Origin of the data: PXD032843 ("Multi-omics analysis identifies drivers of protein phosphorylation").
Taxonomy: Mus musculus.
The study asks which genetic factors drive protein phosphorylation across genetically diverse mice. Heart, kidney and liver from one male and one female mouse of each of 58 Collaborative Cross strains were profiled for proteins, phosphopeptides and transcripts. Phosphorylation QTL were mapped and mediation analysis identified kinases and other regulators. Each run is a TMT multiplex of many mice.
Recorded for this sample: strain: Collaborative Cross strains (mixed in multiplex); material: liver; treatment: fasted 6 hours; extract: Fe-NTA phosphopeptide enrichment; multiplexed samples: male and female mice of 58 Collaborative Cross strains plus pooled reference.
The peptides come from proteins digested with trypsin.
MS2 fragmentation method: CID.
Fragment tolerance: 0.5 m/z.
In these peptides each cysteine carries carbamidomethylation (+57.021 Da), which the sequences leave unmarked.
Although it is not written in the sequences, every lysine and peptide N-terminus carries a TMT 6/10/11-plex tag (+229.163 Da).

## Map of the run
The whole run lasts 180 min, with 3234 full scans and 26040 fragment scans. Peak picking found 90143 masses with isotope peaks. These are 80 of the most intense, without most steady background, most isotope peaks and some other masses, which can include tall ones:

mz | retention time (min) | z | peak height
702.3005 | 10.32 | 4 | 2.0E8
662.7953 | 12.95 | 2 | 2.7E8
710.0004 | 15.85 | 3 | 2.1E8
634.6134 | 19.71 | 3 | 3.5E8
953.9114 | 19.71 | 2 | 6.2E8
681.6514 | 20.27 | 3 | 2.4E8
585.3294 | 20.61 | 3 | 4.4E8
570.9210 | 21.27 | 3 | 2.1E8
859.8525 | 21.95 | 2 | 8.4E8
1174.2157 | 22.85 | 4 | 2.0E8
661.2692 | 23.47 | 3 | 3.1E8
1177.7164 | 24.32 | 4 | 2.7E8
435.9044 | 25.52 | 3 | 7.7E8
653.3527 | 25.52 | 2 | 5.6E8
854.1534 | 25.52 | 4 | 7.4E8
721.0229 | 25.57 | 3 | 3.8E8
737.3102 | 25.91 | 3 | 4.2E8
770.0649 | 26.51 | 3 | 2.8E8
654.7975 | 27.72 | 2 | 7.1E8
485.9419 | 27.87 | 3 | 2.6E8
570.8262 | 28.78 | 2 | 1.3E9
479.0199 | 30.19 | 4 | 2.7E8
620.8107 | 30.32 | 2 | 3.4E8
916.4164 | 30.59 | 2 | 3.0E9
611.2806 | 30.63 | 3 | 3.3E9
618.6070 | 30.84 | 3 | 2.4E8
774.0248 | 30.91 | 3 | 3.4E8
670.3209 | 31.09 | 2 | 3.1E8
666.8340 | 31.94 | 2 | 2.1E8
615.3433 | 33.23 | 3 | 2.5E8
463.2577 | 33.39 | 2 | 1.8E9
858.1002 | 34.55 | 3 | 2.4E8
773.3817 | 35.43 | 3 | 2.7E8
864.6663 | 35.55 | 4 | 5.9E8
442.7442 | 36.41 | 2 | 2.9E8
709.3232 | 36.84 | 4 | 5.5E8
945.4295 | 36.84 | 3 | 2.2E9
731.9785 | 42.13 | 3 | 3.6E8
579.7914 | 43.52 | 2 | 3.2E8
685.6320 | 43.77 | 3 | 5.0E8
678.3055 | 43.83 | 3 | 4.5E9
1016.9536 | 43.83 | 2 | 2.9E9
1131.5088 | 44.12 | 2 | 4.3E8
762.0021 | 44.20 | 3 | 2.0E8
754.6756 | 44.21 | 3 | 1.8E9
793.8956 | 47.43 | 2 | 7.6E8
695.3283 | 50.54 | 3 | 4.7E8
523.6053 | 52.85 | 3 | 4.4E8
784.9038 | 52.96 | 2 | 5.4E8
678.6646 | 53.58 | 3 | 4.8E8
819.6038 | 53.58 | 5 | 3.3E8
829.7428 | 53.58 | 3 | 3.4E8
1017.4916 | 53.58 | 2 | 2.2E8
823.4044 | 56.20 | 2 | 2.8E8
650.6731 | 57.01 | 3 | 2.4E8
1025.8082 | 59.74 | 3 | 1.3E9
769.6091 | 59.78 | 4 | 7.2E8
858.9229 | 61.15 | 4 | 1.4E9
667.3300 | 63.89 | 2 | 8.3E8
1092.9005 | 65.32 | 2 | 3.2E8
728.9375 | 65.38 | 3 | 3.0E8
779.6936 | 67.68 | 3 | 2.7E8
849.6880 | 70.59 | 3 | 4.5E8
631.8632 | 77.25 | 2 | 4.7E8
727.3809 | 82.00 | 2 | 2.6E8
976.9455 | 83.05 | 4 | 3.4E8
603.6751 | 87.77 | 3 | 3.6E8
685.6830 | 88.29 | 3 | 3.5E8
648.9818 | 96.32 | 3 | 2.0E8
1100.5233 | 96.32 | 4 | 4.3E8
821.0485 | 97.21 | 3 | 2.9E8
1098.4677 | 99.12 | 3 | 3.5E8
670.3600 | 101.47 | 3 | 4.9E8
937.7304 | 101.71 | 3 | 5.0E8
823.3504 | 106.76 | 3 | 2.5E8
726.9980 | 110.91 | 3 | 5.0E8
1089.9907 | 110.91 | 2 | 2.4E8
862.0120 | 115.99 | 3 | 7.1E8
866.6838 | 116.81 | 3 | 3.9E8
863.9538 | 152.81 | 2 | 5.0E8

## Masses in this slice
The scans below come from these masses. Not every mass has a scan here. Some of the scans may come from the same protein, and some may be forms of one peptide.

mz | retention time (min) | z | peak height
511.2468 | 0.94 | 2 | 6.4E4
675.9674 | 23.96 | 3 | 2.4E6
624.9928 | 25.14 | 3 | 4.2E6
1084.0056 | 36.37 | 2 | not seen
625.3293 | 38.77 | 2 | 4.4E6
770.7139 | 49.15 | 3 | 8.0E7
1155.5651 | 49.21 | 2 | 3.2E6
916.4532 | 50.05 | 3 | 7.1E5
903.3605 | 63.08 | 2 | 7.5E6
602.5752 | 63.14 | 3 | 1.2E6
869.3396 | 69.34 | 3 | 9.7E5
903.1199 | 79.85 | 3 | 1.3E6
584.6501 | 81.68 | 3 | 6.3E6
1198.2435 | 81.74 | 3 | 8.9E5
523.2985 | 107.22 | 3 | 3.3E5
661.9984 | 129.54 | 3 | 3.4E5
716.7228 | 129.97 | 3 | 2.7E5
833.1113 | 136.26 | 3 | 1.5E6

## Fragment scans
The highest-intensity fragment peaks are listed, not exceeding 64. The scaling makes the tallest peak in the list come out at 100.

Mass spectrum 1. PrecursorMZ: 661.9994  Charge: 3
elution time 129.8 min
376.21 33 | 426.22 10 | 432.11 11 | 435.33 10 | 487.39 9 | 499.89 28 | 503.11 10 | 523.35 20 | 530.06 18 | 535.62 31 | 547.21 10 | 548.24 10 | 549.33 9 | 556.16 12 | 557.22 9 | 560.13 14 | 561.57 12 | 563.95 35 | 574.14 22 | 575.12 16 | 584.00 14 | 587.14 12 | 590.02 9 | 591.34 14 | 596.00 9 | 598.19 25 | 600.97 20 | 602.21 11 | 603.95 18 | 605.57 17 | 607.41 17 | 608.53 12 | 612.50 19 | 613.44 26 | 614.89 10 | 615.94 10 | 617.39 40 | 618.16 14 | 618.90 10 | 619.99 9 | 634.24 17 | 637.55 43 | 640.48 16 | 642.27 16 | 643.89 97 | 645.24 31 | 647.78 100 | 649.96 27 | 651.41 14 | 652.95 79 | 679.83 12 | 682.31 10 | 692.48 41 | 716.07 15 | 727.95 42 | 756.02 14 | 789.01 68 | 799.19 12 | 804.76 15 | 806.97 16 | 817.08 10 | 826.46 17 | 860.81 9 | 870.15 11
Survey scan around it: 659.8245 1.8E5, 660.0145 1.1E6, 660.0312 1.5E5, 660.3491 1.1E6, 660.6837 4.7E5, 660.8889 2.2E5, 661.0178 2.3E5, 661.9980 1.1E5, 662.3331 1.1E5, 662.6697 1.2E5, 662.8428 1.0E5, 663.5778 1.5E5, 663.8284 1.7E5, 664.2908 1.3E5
Best candidate: LQLATLEAGSVAAGTGS[+79.9663]E (more likely than not, 75%) or LQLATLEAGSVAAGT[+79.9663]GSE (less likely, 15%)
Positional isomers that this scan does not fully resolve.
Ions assigned (first sequence): b13^2 = 727.95, b12^2 = 692.48, b9^2 = 563.95, y5 = 530.06, b10^2 = 607.41, b15^2 = 806.97, y5-H3PO4 = 432.11, b17-H3PO4^2 = 870.15, y6-H3PO4 = 503.11

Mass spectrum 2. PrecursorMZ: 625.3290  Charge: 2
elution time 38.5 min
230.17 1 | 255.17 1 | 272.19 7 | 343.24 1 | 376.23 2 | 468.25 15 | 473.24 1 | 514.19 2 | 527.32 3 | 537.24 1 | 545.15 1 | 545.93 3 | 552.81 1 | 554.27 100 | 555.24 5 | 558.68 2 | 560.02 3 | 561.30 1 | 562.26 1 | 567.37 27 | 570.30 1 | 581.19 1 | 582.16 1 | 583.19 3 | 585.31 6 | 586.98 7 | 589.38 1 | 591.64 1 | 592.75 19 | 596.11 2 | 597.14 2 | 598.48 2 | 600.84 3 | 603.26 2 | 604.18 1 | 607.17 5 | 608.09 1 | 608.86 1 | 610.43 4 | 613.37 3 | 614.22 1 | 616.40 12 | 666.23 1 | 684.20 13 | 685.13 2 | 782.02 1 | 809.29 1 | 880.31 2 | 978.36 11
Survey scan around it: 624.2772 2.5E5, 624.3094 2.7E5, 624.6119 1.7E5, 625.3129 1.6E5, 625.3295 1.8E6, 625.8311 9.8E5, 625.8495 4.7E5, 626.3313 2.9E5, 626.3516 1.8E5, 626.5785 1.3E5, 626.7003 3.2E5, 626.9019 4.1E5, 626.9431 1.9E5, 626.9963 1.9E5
Best candidate: LGNTS[+79.9663]PVPR (more likely than not, 75%) or LGNT[+79.9663]SPVPR (less likely, 20%)
Positional isomers that this scan does not fully resolve.
Ions assigned (first sequence): y4 = 468.25, b5-H3PO4 = 684.20, precursor-H2O^2 = 616.40, b7 = 978.36, y2 = 272.19, b7-H3PO4 = 880.31, b5-H3PO4+i = 685.13, b4-H2O = 597.14, y5-H3PO4 = 537.24

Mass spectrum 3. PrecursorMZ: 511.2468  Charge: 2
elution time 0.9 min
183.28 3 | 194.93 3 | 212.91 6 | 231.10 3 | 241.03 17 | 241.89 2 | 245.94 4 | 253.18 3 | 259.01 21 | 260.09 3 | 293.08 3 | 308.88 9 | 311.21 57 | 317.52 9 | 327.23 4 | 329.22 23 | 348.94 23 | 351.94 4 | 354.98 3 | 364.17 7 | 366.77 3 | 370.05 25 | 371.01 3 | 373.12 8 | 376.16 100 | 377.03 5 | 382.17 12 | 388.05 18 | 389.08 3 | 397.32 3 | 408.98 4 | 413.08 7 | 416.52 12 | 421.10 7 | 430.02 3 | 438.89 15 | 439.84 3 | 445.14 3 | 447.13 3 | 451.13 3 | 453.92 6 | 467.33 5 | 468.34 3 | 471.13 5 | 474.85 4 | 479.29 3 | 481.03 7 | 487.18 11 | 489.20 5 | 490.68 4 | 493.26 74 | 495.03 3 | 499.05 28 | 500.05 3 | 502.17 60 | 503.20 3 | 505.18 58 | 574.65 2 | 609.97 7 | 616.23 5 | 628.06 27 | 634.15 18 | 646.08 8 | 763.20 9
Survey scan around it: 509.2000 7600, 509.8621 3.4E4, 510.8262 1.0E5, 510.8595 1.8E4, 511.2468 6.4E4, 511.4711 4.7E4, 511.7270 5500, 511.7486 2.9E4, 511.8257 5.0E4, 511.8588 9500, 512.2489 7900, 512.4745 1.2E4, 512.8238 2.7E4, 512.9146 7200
Best candidate: none found

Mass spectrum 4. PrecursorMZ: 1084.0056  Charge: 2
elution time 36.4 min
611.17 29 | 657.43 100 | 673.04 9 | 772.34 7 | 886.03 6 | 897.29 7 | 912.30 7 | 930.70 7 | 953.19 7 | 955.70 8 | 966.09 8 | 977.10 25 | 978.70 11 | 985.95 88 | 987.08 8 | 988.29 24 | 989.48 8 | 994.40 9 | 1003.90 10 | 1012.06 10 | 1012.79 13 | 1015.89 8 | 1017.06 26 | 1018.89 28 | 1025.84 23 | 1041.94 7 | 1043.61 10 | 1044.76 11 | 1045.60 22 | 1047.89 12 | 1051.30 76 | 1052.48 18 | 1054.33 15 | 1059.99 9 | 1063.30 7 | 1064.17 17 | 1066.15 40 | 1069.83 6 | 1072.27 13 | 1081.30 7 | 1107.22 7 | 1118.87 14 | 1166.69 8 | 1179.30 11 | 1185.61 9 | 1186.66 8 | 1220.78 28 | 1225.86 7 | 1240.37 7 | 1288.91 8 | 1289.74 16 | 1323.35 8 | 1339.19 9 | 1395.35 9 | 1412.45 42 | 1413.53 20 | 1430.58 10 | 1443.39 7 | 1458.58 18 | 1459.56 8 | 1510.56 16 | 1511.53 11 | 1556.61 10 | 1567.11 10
Best candidate: HEDGTQS[+79.9663]DSEDPLAK (more likely than not, 75%) or HEDGT[+79.9663]QSDSEDPLAK (less likely, 15%)
Positional isomers that this scan does not fully resolve.
Ions assigned (first sequence): y4 = 657.43, b11-H3PO4 = 1412.45, b3 = 611.17, y7 = 988.29, b11-H3PO4+i = 1413.53, y12-H3PO4 = 1458.58, b7 = 1064.17, b11 = 1510.56, b8 = 1179.30, b11+i = 1511.53, y12 = 1556.61, b10 = 1395.35, y12-H3PO4+i = 1459.56, y7+i = 989.48, b7-H3PO4 = 966.09, b6 = 897.29, y5 = 772.34, b8-H3PO4 = 1081.30

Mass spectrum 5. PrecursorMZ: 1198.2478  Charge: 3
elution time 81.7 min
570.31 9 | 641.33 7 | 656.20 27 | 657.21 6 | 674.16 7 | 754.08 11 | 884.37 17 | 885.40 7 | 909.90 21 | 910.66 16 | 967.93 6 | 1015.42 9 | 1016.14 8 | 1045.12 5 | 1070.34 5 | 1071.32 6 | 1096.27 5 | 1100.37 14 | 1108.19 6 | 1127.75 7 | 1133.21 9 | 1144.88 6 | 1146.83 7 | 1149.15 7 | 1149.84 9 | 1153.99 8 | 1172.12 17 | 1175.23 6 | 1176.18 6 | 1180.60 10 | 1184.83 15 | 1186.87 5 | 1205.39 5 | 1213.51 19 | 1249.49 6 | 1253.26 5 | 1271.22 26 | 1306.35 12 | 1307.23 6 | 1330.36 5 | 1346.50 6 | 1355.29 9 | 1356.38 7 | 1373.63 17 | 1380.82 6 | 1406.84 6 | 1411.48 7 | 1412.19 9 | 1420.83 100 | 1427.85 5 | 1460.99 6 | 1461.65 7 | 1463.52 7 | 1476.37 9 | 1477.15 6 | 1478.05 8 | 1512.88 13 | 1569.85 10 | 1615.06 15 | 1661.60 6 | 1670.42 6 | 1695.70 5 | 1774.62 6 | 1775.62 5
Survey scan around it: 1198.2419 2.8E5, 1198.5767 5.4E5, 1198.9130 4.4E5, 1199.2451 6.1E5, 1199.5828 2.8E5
Best candidate: QNSDPTSEGPGPS[+79.9663]PNPPSWVRPDNEAPPK (about even, 50%) or QNSDPTS[+79.9663]EGPGPSPNPPSWVRPDNEAPPK (less likely, 15%) or QNSDPT[+79.9663]SEGPGPSPNPPSWVRPDNEAPPK (less likely, 15%) or QNS[+79.9663]DPTSEGPGPSPNPPSWVRPDNEAPPK (less likely, 5%)
Positional isomers that this scan does not fully resolve.
Ions assigned (first sequence): b4-H2O = 656.20, y14^2 = 909.90, y6 = 884.37, b23-H3PO4^2 = 1306.35, y3 = 570.31, y16^2 = 1015.42, b23^2 = 1355.29, b26-H3PO4^2 = 1463.52, y6+i = 885.40, y4 = 641.33, b4 = 674.16, b15 = 1774.62, b15+i = 1775.62, b25-H3PO4^2 = 1427.85, y21^2 = 1253.26

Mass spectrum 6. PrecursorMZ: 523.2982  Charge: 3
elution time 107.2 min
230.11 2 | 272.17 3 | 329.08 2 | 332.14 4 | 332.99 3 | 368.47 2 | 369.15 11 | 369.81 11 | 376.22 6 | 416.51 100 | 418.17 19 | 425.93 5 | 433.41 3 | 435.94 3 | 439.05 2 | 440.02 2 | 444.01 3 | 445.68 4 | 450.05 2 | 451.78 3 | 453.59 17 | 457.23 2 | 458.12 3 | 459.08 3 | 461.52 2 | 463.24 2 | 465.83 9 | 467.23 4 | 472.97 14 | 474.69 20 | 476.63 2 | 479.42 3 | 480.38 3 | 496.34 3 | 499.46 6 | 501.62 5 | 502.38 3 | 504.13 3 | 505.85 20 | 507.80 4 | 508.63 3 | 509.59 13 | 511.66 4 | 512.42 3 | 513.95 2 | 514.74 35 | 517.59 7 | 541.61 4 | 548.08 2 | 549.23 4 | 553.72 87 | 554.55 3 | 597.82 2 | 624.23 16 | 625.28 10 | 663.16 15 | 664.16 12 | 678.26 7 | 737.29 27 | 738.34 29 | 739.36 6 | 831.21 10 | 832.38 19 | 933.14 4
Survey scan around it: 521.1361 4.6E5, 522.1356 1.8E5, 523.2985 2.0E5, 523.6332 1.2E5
Best candidate: TPPVLPAPLT[+79.9663]PR (highly likely, 85%)
Ions assigned: y7^2 = 416.51, b5 = 737.29, b6^2 = 418.17, b7^2 = 453.59, b4 = 624.23, y5 = 663.16, y8^2 or y9-H3PO4^2 = 472.97, b5^2 = 369.15, y7 = 831.21, y2 = 272.17

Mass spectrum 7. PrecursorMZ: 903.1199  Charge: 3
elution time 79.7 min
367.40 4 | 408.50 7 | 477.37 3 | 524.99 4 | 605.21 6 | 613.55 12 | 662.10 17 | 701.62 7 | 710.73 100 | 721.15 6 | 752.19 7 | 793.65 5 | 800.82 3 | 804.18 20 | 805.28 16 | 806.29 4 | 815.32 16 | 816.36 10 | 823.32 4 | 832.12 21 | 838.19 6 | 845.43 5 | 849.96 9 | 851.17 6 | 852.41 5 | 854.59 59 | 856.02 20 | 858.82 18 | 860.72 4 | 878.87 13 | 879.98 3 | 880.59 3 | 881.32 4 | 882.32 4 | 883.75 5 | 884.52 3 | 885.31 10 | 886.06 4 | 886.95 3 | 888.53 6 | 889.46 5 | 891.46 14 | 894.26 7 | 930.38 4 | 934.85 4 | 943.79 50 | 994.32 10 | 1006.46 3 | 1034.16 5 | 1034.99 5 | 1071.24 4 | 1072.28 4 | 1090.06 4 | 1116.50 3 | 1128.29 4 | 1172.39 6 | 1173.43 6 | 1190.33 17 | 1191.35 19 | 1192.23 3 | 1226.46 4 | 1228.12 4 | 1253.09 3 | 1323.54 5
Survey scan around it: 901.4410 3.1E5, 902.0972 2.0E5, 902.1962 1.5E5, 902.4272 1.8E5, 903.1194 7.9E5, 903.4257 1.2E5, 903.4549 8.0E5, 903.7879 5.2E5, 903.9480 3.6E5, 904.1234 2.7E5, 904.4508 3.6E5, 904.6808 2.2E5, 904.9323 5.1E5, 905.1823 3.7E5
Best candidate: GAS[+79.9663]PVTPSTT[+79.9663]PPPPTDPQLTK (more likely than not, 80%) or GAS[+79.9663]PVTPST[+79.9663]TPPPPTDPQLTK (less likely, 5%) or GAS[+79.9663]PVT[+79.9663]PSTTPPPPTDPQLTK (less likely, 5%)
Positional isomers that this scan does not fully resolve.
Ions assigned (first sequence): y11^2 = 710.73, y15^2 = 943.79, y10^2 = 662.10, y5 = 815.32, a7 = 891.46, y9^2 = 613.55, y5+i = 816.36, y16^2 = 994.32, b8 = 1006.46, y12^2 = 800.82, y2 = 477.37

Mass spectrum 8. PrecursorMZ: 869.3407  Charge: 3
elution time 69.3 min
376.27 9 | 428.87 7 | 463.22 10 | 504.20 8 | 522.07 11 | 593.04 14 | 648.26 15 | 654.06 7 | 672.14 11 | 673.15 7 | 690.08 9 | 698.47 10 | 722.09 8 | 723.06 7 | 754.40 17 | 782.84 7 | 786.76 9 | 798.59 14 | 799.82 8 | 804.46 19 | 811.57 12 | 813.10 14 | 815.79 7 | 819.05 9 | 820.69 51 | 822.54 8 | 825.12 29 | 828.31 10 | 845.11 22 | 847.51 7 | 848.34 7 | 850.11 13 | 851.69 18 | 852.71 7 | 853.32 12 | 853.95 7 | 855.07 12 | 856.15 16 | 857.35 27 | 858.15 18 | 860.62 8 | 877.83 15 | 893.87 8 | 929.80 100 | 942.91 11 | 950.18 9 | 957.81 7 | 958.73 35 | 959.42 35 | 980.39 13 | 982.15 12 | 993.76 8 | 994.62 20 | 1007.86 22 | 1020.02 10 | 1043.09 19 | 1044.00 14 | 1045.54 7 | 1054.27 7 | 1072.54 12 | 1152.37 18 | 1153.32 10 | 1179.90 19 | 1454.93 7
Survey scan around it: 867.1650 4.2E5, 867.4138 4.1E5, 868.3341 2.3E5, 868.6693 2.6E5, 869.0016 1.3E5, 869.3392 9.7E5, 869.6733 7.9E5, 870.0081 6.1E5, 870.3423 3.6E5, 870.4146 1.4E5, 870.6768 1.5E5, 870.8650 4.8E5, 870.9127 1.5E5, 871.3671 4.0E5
Best candidate: AGEQQLS[+79.9663]EPEDMEMEAGDTDD (highly likely, 90%)
Ions assigned: b15-H3PO4^2 = 958.73, b15^2 = 1007.86, b16^2 = 1043.09, b19^2 = 1179.90, b8 = 1152.37, b6 = 856.15, b13^2 = 877.83, b12^2 = 813.10, y6 = 593.04, y9 = 982.15, y8 = 853.32, b14^2 = 942.91, y5 = 522.07, b11-H3PO4^2 = 698.47, b8+i = 1153.32, b13-H3PO4^2 or a6 = 828.31, b10^2 = 690.08, b14-H3PO4^2 = 893.87, y5-H2O = 504.20, y7 = 722.09, b16-H3PO4^2 = 993.76, b8-H3PO4 = 1054.27

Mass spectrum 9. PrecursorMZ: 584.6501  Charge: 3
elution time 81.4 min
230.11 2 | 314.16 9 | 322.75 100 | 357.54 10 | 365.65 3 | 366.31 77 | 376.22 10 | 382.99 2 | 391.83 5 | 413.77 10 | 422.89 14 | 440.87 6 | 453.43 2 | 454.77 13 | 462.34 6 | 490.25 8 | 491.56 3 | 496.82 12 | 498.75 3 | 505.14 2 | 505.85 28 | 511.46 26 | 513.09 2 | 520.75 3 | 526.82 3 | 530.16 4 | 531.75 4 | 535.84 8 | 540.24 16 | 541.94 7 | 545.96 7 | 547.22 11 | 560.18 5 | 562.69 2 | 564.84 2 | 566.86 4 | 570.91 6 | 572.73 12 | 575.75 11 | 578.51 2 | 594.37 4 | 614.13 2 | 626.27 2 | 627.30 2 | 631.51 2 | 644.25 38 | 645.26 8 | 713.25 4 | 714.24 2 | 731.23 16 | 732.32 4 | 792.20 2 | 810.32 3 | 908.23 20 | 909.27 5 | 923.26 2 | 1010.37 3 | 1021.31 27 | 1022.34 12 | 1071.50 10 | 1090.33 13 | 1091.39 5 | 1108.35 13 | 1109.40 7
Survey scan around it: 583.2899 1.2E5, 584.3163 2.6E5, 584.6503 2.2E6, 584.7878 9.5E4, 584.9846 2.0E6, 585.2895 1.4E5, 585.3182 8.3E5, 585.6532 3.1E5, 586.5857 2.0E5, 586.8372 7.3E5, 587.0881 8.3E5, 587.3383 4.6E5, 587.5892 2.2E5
Best candidate: LDSS[+79.9663]PVLSPGNK (more likely than not, 75%) or LDS[+79.9663]SPVLSPGNK (less likely, 20%)
Positional isomers that this scan does not fully resolve.
Ions assigned (first sequence): y4^2 = 322.75, y5^2 = 366.31, y4 = 644.25, b8-H3PO4^2 = 505.85, b7 = 1021.31, b7^2 = 511.46, b6 = 908.23, y5 = 731.23, y6^2 = 422.89, b8-H2O = 1090.33, b6^2 = 454.77, b8 = 1108.35, b7+i = 1022.34, y3 = 547.22, y6-H2O^2 = 413.77, y1 = 376.22, y2 = 490.25, y4+i = 645.26, b7-H3PO4^2 = 462.34, b8-H2O+i = 1091.39, b6+i = 909.27, y5+i = 732.32, y3-NH3 = 530.16, y5-H2O = 713.25, y8^2 = 520.75, b6-H3PO4 = 810.32, b8-H3PO4 = 1010.37, b4-H3PO4 = 614.13, y4-NH3 = 627.30, b7-H3PO4 = 923.26

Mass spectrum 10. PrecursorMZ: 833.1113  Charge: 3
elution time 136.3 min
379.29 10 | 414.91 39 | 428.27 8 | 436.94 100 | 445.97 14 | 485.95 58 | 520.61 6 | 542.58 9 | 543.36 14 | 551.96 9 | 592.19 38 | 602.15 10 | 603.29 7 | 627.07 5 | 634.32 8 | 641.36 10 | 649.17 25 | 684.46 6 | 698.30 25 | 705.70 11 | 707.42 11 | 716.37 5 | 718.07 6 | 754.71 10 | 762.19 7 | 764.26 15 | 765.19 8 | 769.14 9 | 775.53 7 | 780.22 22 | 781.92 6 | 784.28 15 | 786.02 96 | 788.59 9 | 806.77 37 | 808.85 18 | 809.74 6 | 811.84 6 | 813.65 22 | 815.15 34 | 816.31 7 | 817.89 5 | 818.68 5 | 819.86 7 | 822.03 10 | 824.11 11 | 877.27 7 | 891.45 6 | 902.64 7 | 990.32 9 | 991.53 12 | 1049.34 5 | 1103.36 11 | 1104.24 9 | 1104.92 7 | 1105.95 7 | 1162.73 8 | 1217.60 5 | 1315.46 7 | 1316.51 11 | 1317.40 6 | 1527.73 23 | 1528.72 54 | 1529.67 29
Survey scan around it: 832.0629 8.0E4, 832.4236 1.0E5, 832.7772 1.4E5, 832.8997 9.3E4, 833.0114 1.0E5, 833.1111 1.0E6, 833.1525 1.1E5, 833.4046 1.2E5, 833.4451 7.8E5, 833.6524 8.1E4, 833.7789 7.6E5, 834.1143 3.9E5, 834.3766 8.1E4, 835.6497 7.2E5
Best candidate: KTS[+79.9663]DPDVILCNSVELIR (more likely than not, 80%) or KT[+79.9663]SDPDVILCNSVELIR (less likely, 20%)
Positional isomers that this scan does not fully resolve.
Ions assigned (first sequence): b4-H3PO4^2 = 436.94, b4^2 = 485.95, b6^2 or b7-H3PO4^2 = 592.19, b8^2 or y6-H2O = 698.30, b8-H3PO4^2 = 649.17, y13 = 1527.73, y13^2 = 764.26, b9-H3PO4^2 = 705.70, y9 = 1103.36, y14^2 = 822.03, b9^2 = 754.71, b7^2 = 641.36, b3-H3PO4^2 = 379.29, y9+i = 1104.24, y8 = 990.32, b3^2 = 428.27, b11^2 = 891.45, y6 = 716.37

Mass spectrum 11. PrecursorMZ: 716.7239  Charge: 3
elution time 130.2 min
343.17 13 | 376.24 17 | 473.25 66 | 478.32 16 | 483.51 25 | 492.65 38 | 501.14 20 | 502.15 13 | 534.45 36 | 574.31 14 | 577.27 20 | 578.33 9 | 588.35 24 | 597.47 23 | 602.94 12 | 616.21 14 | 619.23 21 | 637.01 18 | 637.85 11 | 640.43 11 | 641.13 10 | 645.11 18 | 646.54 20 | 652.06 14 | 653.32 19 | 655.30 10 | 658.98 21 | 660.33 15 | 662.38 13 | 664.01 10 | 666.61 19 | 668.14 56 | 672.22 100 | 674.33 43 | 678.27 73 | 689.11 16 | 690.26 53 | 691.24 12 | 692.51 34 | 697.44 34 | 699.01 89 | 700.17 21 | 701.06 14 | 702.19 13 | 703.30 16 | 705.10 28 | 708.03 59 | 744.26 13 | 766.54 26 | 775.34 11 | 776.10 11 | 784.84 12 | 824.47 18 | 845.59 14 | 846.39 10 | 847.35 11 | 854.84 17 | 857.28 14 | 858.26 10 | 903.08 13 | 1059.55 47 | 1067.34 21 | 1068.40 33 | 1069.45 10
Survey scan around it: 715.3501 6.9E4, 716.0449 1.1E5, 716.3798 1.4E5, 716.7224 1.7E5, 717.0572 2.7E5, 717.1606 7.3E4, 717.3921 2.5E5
Best candidate: LPHISS[+79.9663]HPLLQDLAAAR (more likely than not, 75%) or LPHIS[+79.9663]SHPLLQDLAAAR (less likely, 20%)
Positional isomers that this scan does not fully resolve.
Ions assigned (first sequence): b4-H2O = 672.22, b4 = 690.26, y10^2 = 534.45, b9-H3PO4^2 = 597.47, y10 = 1067.34, b3 = 577.27, y5 = 501.14, b9^2 = 646.54, b12^2 = 824.47, y15^2 = 854.84, y8 = 857.28, y6 = 616.21, y7 = 744.26, b1 = 343.17, b15-H3PO4^2 or y16^2 = 903.08, b4+i = 691.24, y11^2 = 602.94, b12-H3PO4^2 = 775.34, b3+i = 578.33

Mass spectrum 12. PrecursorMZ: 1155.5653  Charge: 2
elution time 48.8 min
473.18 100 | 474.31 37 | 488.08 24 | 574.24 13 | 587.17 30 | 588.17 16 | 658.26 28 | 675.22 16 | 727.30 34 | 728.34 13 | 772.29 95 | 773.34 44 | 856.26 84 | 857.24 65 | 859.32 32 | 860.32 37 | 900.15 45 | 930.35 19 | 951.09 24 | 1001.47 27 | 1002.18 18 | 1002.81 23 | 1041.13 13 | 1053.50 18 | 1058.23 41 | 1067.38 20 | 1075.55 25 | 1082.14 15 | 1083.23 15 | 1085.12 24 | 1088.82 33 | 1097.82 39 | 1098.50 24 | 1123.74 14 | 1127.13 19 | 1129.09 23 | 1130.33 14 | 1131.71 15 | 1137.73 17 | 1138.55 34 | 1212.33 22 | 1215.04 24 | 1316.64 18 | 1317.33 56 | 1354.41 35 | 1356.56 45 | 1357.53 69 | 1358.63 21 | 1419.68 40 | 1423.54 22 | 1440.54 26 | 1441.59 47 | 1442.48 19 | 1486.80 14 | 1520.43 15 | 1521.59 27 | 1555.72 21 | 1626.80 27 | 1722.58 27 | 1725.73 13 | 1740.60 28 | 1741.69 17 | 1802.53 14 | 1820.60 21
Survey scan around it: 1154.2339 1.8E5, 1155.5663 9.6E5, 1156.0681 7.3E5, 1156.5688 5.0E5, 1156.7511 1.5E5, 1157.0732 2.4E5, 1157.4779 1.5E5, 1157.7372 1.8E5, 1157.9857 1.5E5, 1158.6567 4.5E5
Best candidate: EEVAS[+79.9663]EPEEAASPTTPK (almost certain, 99%)
Ions assigned: y2 = 473.18, y5 = 772.29, b6-H3PO4 = 856.26, y11 = 1356.56, y5+i = 773.34, y2+i = 474.31, b5-H3PO4 = 727.30, y6 = 859.32, b3 = 587.17, b4 = 658.26, y8 = 1001.47, b12-H3PO4 = 1440.54, b2 = 488.08, a11 = 1423.54, y7 = 930.35, y4 = 675.22, b12-H2O = 1520.43, y3 = 574.24, b5-H3PO4+i = 728.34

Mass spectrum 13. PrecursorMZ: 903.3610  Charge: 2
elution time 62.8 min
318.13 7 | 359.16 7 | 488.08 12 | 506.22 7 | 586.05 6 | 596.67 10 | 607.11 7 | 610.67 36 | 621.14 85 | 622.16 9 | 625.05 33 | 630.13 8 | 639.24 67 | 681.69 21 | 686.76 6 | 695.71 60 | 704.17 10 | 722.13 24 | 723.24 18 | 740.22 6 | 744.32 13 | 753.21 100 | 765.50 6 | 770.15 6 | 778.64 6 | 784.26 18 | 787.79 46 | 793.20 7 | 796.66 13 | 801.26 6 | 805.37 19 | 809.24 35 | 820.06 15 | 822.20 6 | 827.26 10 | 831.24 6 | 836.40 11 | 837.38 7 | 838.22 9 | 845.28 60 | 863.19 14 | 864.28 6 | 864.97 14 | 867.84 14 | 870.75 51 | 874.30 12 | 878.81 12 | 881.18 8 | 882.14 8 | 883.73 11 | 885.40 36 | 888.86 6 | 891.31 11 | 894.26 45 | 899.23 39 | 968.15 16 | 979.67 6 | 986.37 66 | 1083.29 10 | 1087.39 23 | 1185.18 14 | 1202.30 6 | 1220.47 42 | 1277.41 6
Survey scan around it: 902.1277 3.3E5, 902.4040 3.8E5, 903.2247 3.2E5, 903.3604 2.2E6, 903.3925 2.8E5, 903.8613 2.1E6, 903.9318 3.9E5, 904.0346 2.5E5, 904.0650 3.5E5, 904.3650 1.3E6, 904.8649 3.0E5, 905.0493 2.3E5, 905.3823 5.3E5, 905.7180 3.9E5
Best candidate: EFDYDSPHGLDS[+79.9663]D (almost certain, 99%)
Ions assigned: b11^2 = 753.21, b3 = 621.14, b9^2 = 639.24, b6 = 986.37, b10^2 = 695.71, b12-H3PO4^2 = 787.79, precursor-H2O^2 = 894.26, b8 = 1220.47, b5 = 899.23, b8^2 = 610.67, y8-H3PO4 = 809.24, y6-H3PO4 = 625.05, y7-H3PO4 = 722.13, y10-H3PO4 = 1087.39, b4 = 784.26, y7 = 820.06, y10 = 1185.18, y5-H3PO4 or b2-H2O = 488.08, b7 = 1083.29, b3+i = 622.16, b5-H2O = 881.18, b1 = 359.16, y3-H3PO4 = 318.13, b2 = 506.22, y5 = 586.05, b9 = 1277.41

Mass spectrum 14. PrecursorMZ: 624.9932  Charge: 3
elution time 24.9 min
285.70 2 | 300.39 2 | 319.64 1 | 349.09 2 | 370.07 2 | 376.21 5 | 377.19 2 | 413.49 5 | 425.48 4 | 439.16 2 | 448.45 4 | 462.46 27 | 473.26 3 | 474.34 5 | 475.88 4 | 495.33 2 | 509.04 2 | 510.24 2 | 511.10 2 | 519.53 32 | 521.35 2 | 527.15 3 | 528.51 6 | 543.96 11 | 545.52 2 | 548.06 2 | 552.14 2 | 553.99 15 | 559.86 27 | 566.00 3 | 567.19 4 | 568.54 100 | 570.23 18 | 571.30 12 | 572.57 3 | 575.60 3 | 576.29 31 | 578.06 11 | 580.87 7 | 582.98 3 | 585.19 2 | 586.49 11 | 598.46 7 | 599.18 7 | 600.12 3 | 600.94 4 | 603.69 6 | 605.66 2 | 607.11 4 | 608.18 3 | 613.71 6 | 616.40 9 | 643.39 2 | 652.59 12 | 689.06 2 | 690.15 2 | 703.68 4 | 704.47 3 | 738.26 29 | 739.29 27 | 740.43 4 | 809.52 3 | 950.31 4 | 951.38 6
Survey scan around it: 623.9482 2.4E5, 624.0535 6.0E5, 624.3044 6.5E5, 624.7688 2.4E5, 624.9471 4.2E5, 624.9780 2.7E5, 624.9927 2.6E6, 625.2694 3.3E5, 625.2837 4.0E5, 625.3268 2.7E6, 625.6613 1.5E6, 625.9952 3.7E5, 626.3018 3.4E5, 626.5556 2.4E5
Best candidate: SGRS[+79.9663]PEPDPAPPK (more likely than not, 75%) or S[+79.9663]GRSPEPDPAPPK (less likely, 20%)
Positional isomers that this scan does not fully resolve.
Ions assigned (first sequence): b8^2 = 568.54, y12^3 or b8-H3PO4^2 = 519.53, y5 = 738.26, b6^2 = 462.46, y3 = 570.23, b10^2 = 652.59, b4-H3PO4 = 599.18, y1 = 376.21, y7^2 = 475.88, y7 = 950.31, y2 = 473.26, b4-H3PO4+i = 600.12

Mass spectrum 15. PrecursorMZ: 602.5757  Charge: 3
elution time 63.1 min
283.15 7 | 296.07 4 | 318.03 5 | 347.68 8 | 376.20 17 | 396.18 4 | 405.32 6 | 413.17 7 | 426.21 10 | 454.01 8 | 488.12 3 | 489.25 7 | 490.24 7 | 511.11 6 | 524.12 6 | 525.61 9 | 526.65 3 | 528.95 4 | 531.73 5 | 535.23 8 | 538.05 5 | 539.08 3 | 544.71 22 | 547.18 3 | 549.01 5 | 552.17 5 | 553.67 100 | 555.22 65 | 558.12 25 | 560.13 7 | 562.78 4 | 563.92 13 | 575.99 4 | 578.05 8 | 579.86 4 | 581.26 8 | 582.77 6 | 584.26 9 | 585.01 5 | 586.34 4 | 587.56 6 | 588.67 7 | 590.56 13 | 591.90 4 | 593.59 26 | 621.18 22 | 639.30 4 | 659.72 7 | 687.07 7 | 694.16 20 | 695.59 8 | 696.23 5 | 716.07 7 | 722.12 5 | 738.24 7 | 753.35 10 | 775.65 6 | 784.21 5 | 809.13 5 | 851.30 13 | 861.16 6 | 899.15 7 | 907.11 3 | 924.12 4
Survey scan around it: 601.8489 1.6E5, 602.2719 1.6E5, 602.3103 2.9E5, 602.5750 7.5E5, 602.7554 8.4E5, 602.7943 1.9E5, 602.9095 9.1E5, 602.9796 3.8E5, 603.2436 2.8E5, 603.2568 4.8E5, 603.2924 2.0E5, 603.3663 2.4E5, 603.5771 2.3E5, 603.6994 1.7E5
Best candidate: EFDYDSPHGLDS[+79.9663]D (almost certain, 98%)
Ions assigned: y10^2 = 593.59, b3 = 621.18, b11^2 = 753.35, y10-H2O^2 = 584.26, y8^2 = 454.01, y3-H3PO4 = 318.03

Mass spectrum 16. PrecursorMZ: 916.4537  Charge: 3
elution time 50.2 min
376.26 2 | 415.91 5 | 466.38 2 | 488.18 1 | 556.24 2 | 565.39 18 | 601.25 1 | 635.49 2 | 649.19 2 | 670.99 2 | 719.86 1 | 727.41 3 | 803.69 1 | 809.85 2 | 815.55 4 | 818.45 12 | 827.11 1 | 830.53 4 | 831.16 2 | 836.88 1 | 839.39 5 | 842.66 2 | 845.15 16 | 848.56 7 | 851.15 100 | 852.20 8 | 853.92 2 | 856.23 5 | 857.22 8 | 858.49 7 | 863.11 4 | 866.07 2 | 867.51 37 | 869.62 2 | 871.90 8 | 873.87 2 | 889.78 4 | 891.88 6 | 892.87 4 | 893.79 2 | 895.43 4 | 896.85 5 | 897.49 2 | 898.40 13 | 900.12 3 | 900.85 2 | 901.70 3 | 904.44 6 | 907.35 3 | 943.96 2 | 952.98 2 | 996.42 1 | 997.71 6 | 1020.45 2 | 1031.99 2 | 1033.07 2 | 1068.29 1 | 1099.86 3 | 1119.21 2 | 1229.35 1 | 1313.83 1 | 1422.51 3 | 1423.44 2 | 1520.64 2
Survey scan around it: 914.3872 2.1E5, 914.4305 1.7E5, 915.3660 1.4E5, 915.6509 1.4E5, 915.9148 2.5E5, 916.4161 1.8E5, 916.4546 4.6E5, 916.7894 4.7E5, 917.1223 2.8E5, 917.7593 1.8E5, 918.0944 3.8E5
Best candidate: EEVAS[+79.9663]EPEEAAS[+79.9663]PTTPKK (highly likely, 90%)
Ions assigned: y6^2 = 565.39, b13^2 = 858.49, y12-H3PO4^2 = 848.56, y3^2 = 415.91, y3 = 830.53, b5-H3PO4 = 727.41, y8-H3PO4^2 = 635.49, y1 = 376.26, b12-H3PO4 = 1520.64

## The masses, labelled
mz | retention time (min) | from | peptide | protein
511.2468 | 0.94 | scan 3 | unassigned | -
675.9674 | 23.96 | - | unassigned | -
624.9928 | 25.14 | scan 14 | SGRS[+79.9663]PEPDPAPPK (site uncertain) | Cep170b
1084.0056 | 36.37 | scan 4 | HEDGTQS[+79.9663]DSEDPLAK (site uncertain) | Cep170b
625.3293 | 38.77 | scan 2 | LGNTS[+79.9663]PVPR (site uncertain) | Cep170b
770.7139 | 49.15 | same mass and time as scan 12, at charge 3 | EEVAS[+79.9663]EPEEAASPTTPK | Nop56
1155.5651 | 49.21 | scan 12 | EEVAS[+79.9663]EPEEAASPTTPK | Nop56
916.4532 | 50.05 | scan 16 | EEVAS[+79.9663]EPEEAAS[+79.9663]PTTPKK | Nop56
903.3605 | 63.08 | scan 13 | EFDYDSPHGLDS[+79.9663]D | Slc7a6os
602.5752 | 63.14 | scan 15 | EFDYDSPHGLDS[+79.9663]D | Slc7a6os
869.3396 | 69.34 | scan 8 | AGEQQLS[+79.9663]EPEDMEMEAGDTDD | Usp7
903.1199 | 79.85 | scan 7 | GAS[+79.9663]PVTPSTT[+79.9663]PPPPTDPQLTK (site uncertain) | Cep170b
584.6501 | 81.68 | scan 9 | LDSS[+79.9663]PVLSPGNK (site uncertain) | Mink1
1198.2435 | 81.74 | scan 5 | QNSDPTSEGPGPS[+79.9663]PNPPSWVRPDNEAPPK (site uncertain) | Mink1
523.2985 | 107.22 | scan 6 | TPPVLPAPLT[+79.9663]PR | Cep170b
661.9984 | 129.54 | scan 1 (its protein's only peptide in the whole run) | LQLATLEAGSVAAGTGS[+79.9663]E (site uncertain) | Tmem238 (rests on one peptide)
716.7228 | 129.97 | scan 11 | LPHISS[+79.9663]HPLLQDLAAAR (site uncertain) | Cep170b
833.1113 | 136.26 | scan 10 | KTS[+79.9663]DPDVILCNSVELIR (site uncertain) | Slc7a6os

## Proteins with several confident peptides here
- Scans 2, 4, 6, 7, 11 and 14: 6 peptides of Centrosomal protein of 170 kDa protein B (Cep170b, Q80U49). These scans cover residues 354-368, 474-482, 520-552, 840-852 and 877-893 of its 1574 residues.
- Scans 5 and 9: 2 peptides of Misshapen-like kinase 1 (Mink1, Q9JM52). These scans cover residues 642-670 and 743-754 of its 1308 residues.
- Scans 10, 13 and 15: 2 peptides of Probable RNA polymerase II nuclear localization protein SLC7A6OS (Slc7a6os, Q7TPE5). These scans cover residues 154-170 and 294-306 of its 306 residues.
- Scans 12 and 16: 2 peptides of Nucleolar protein 56 (Nop56, Q9D6Z1). These scans cover residues 532-549 of its 580 residues.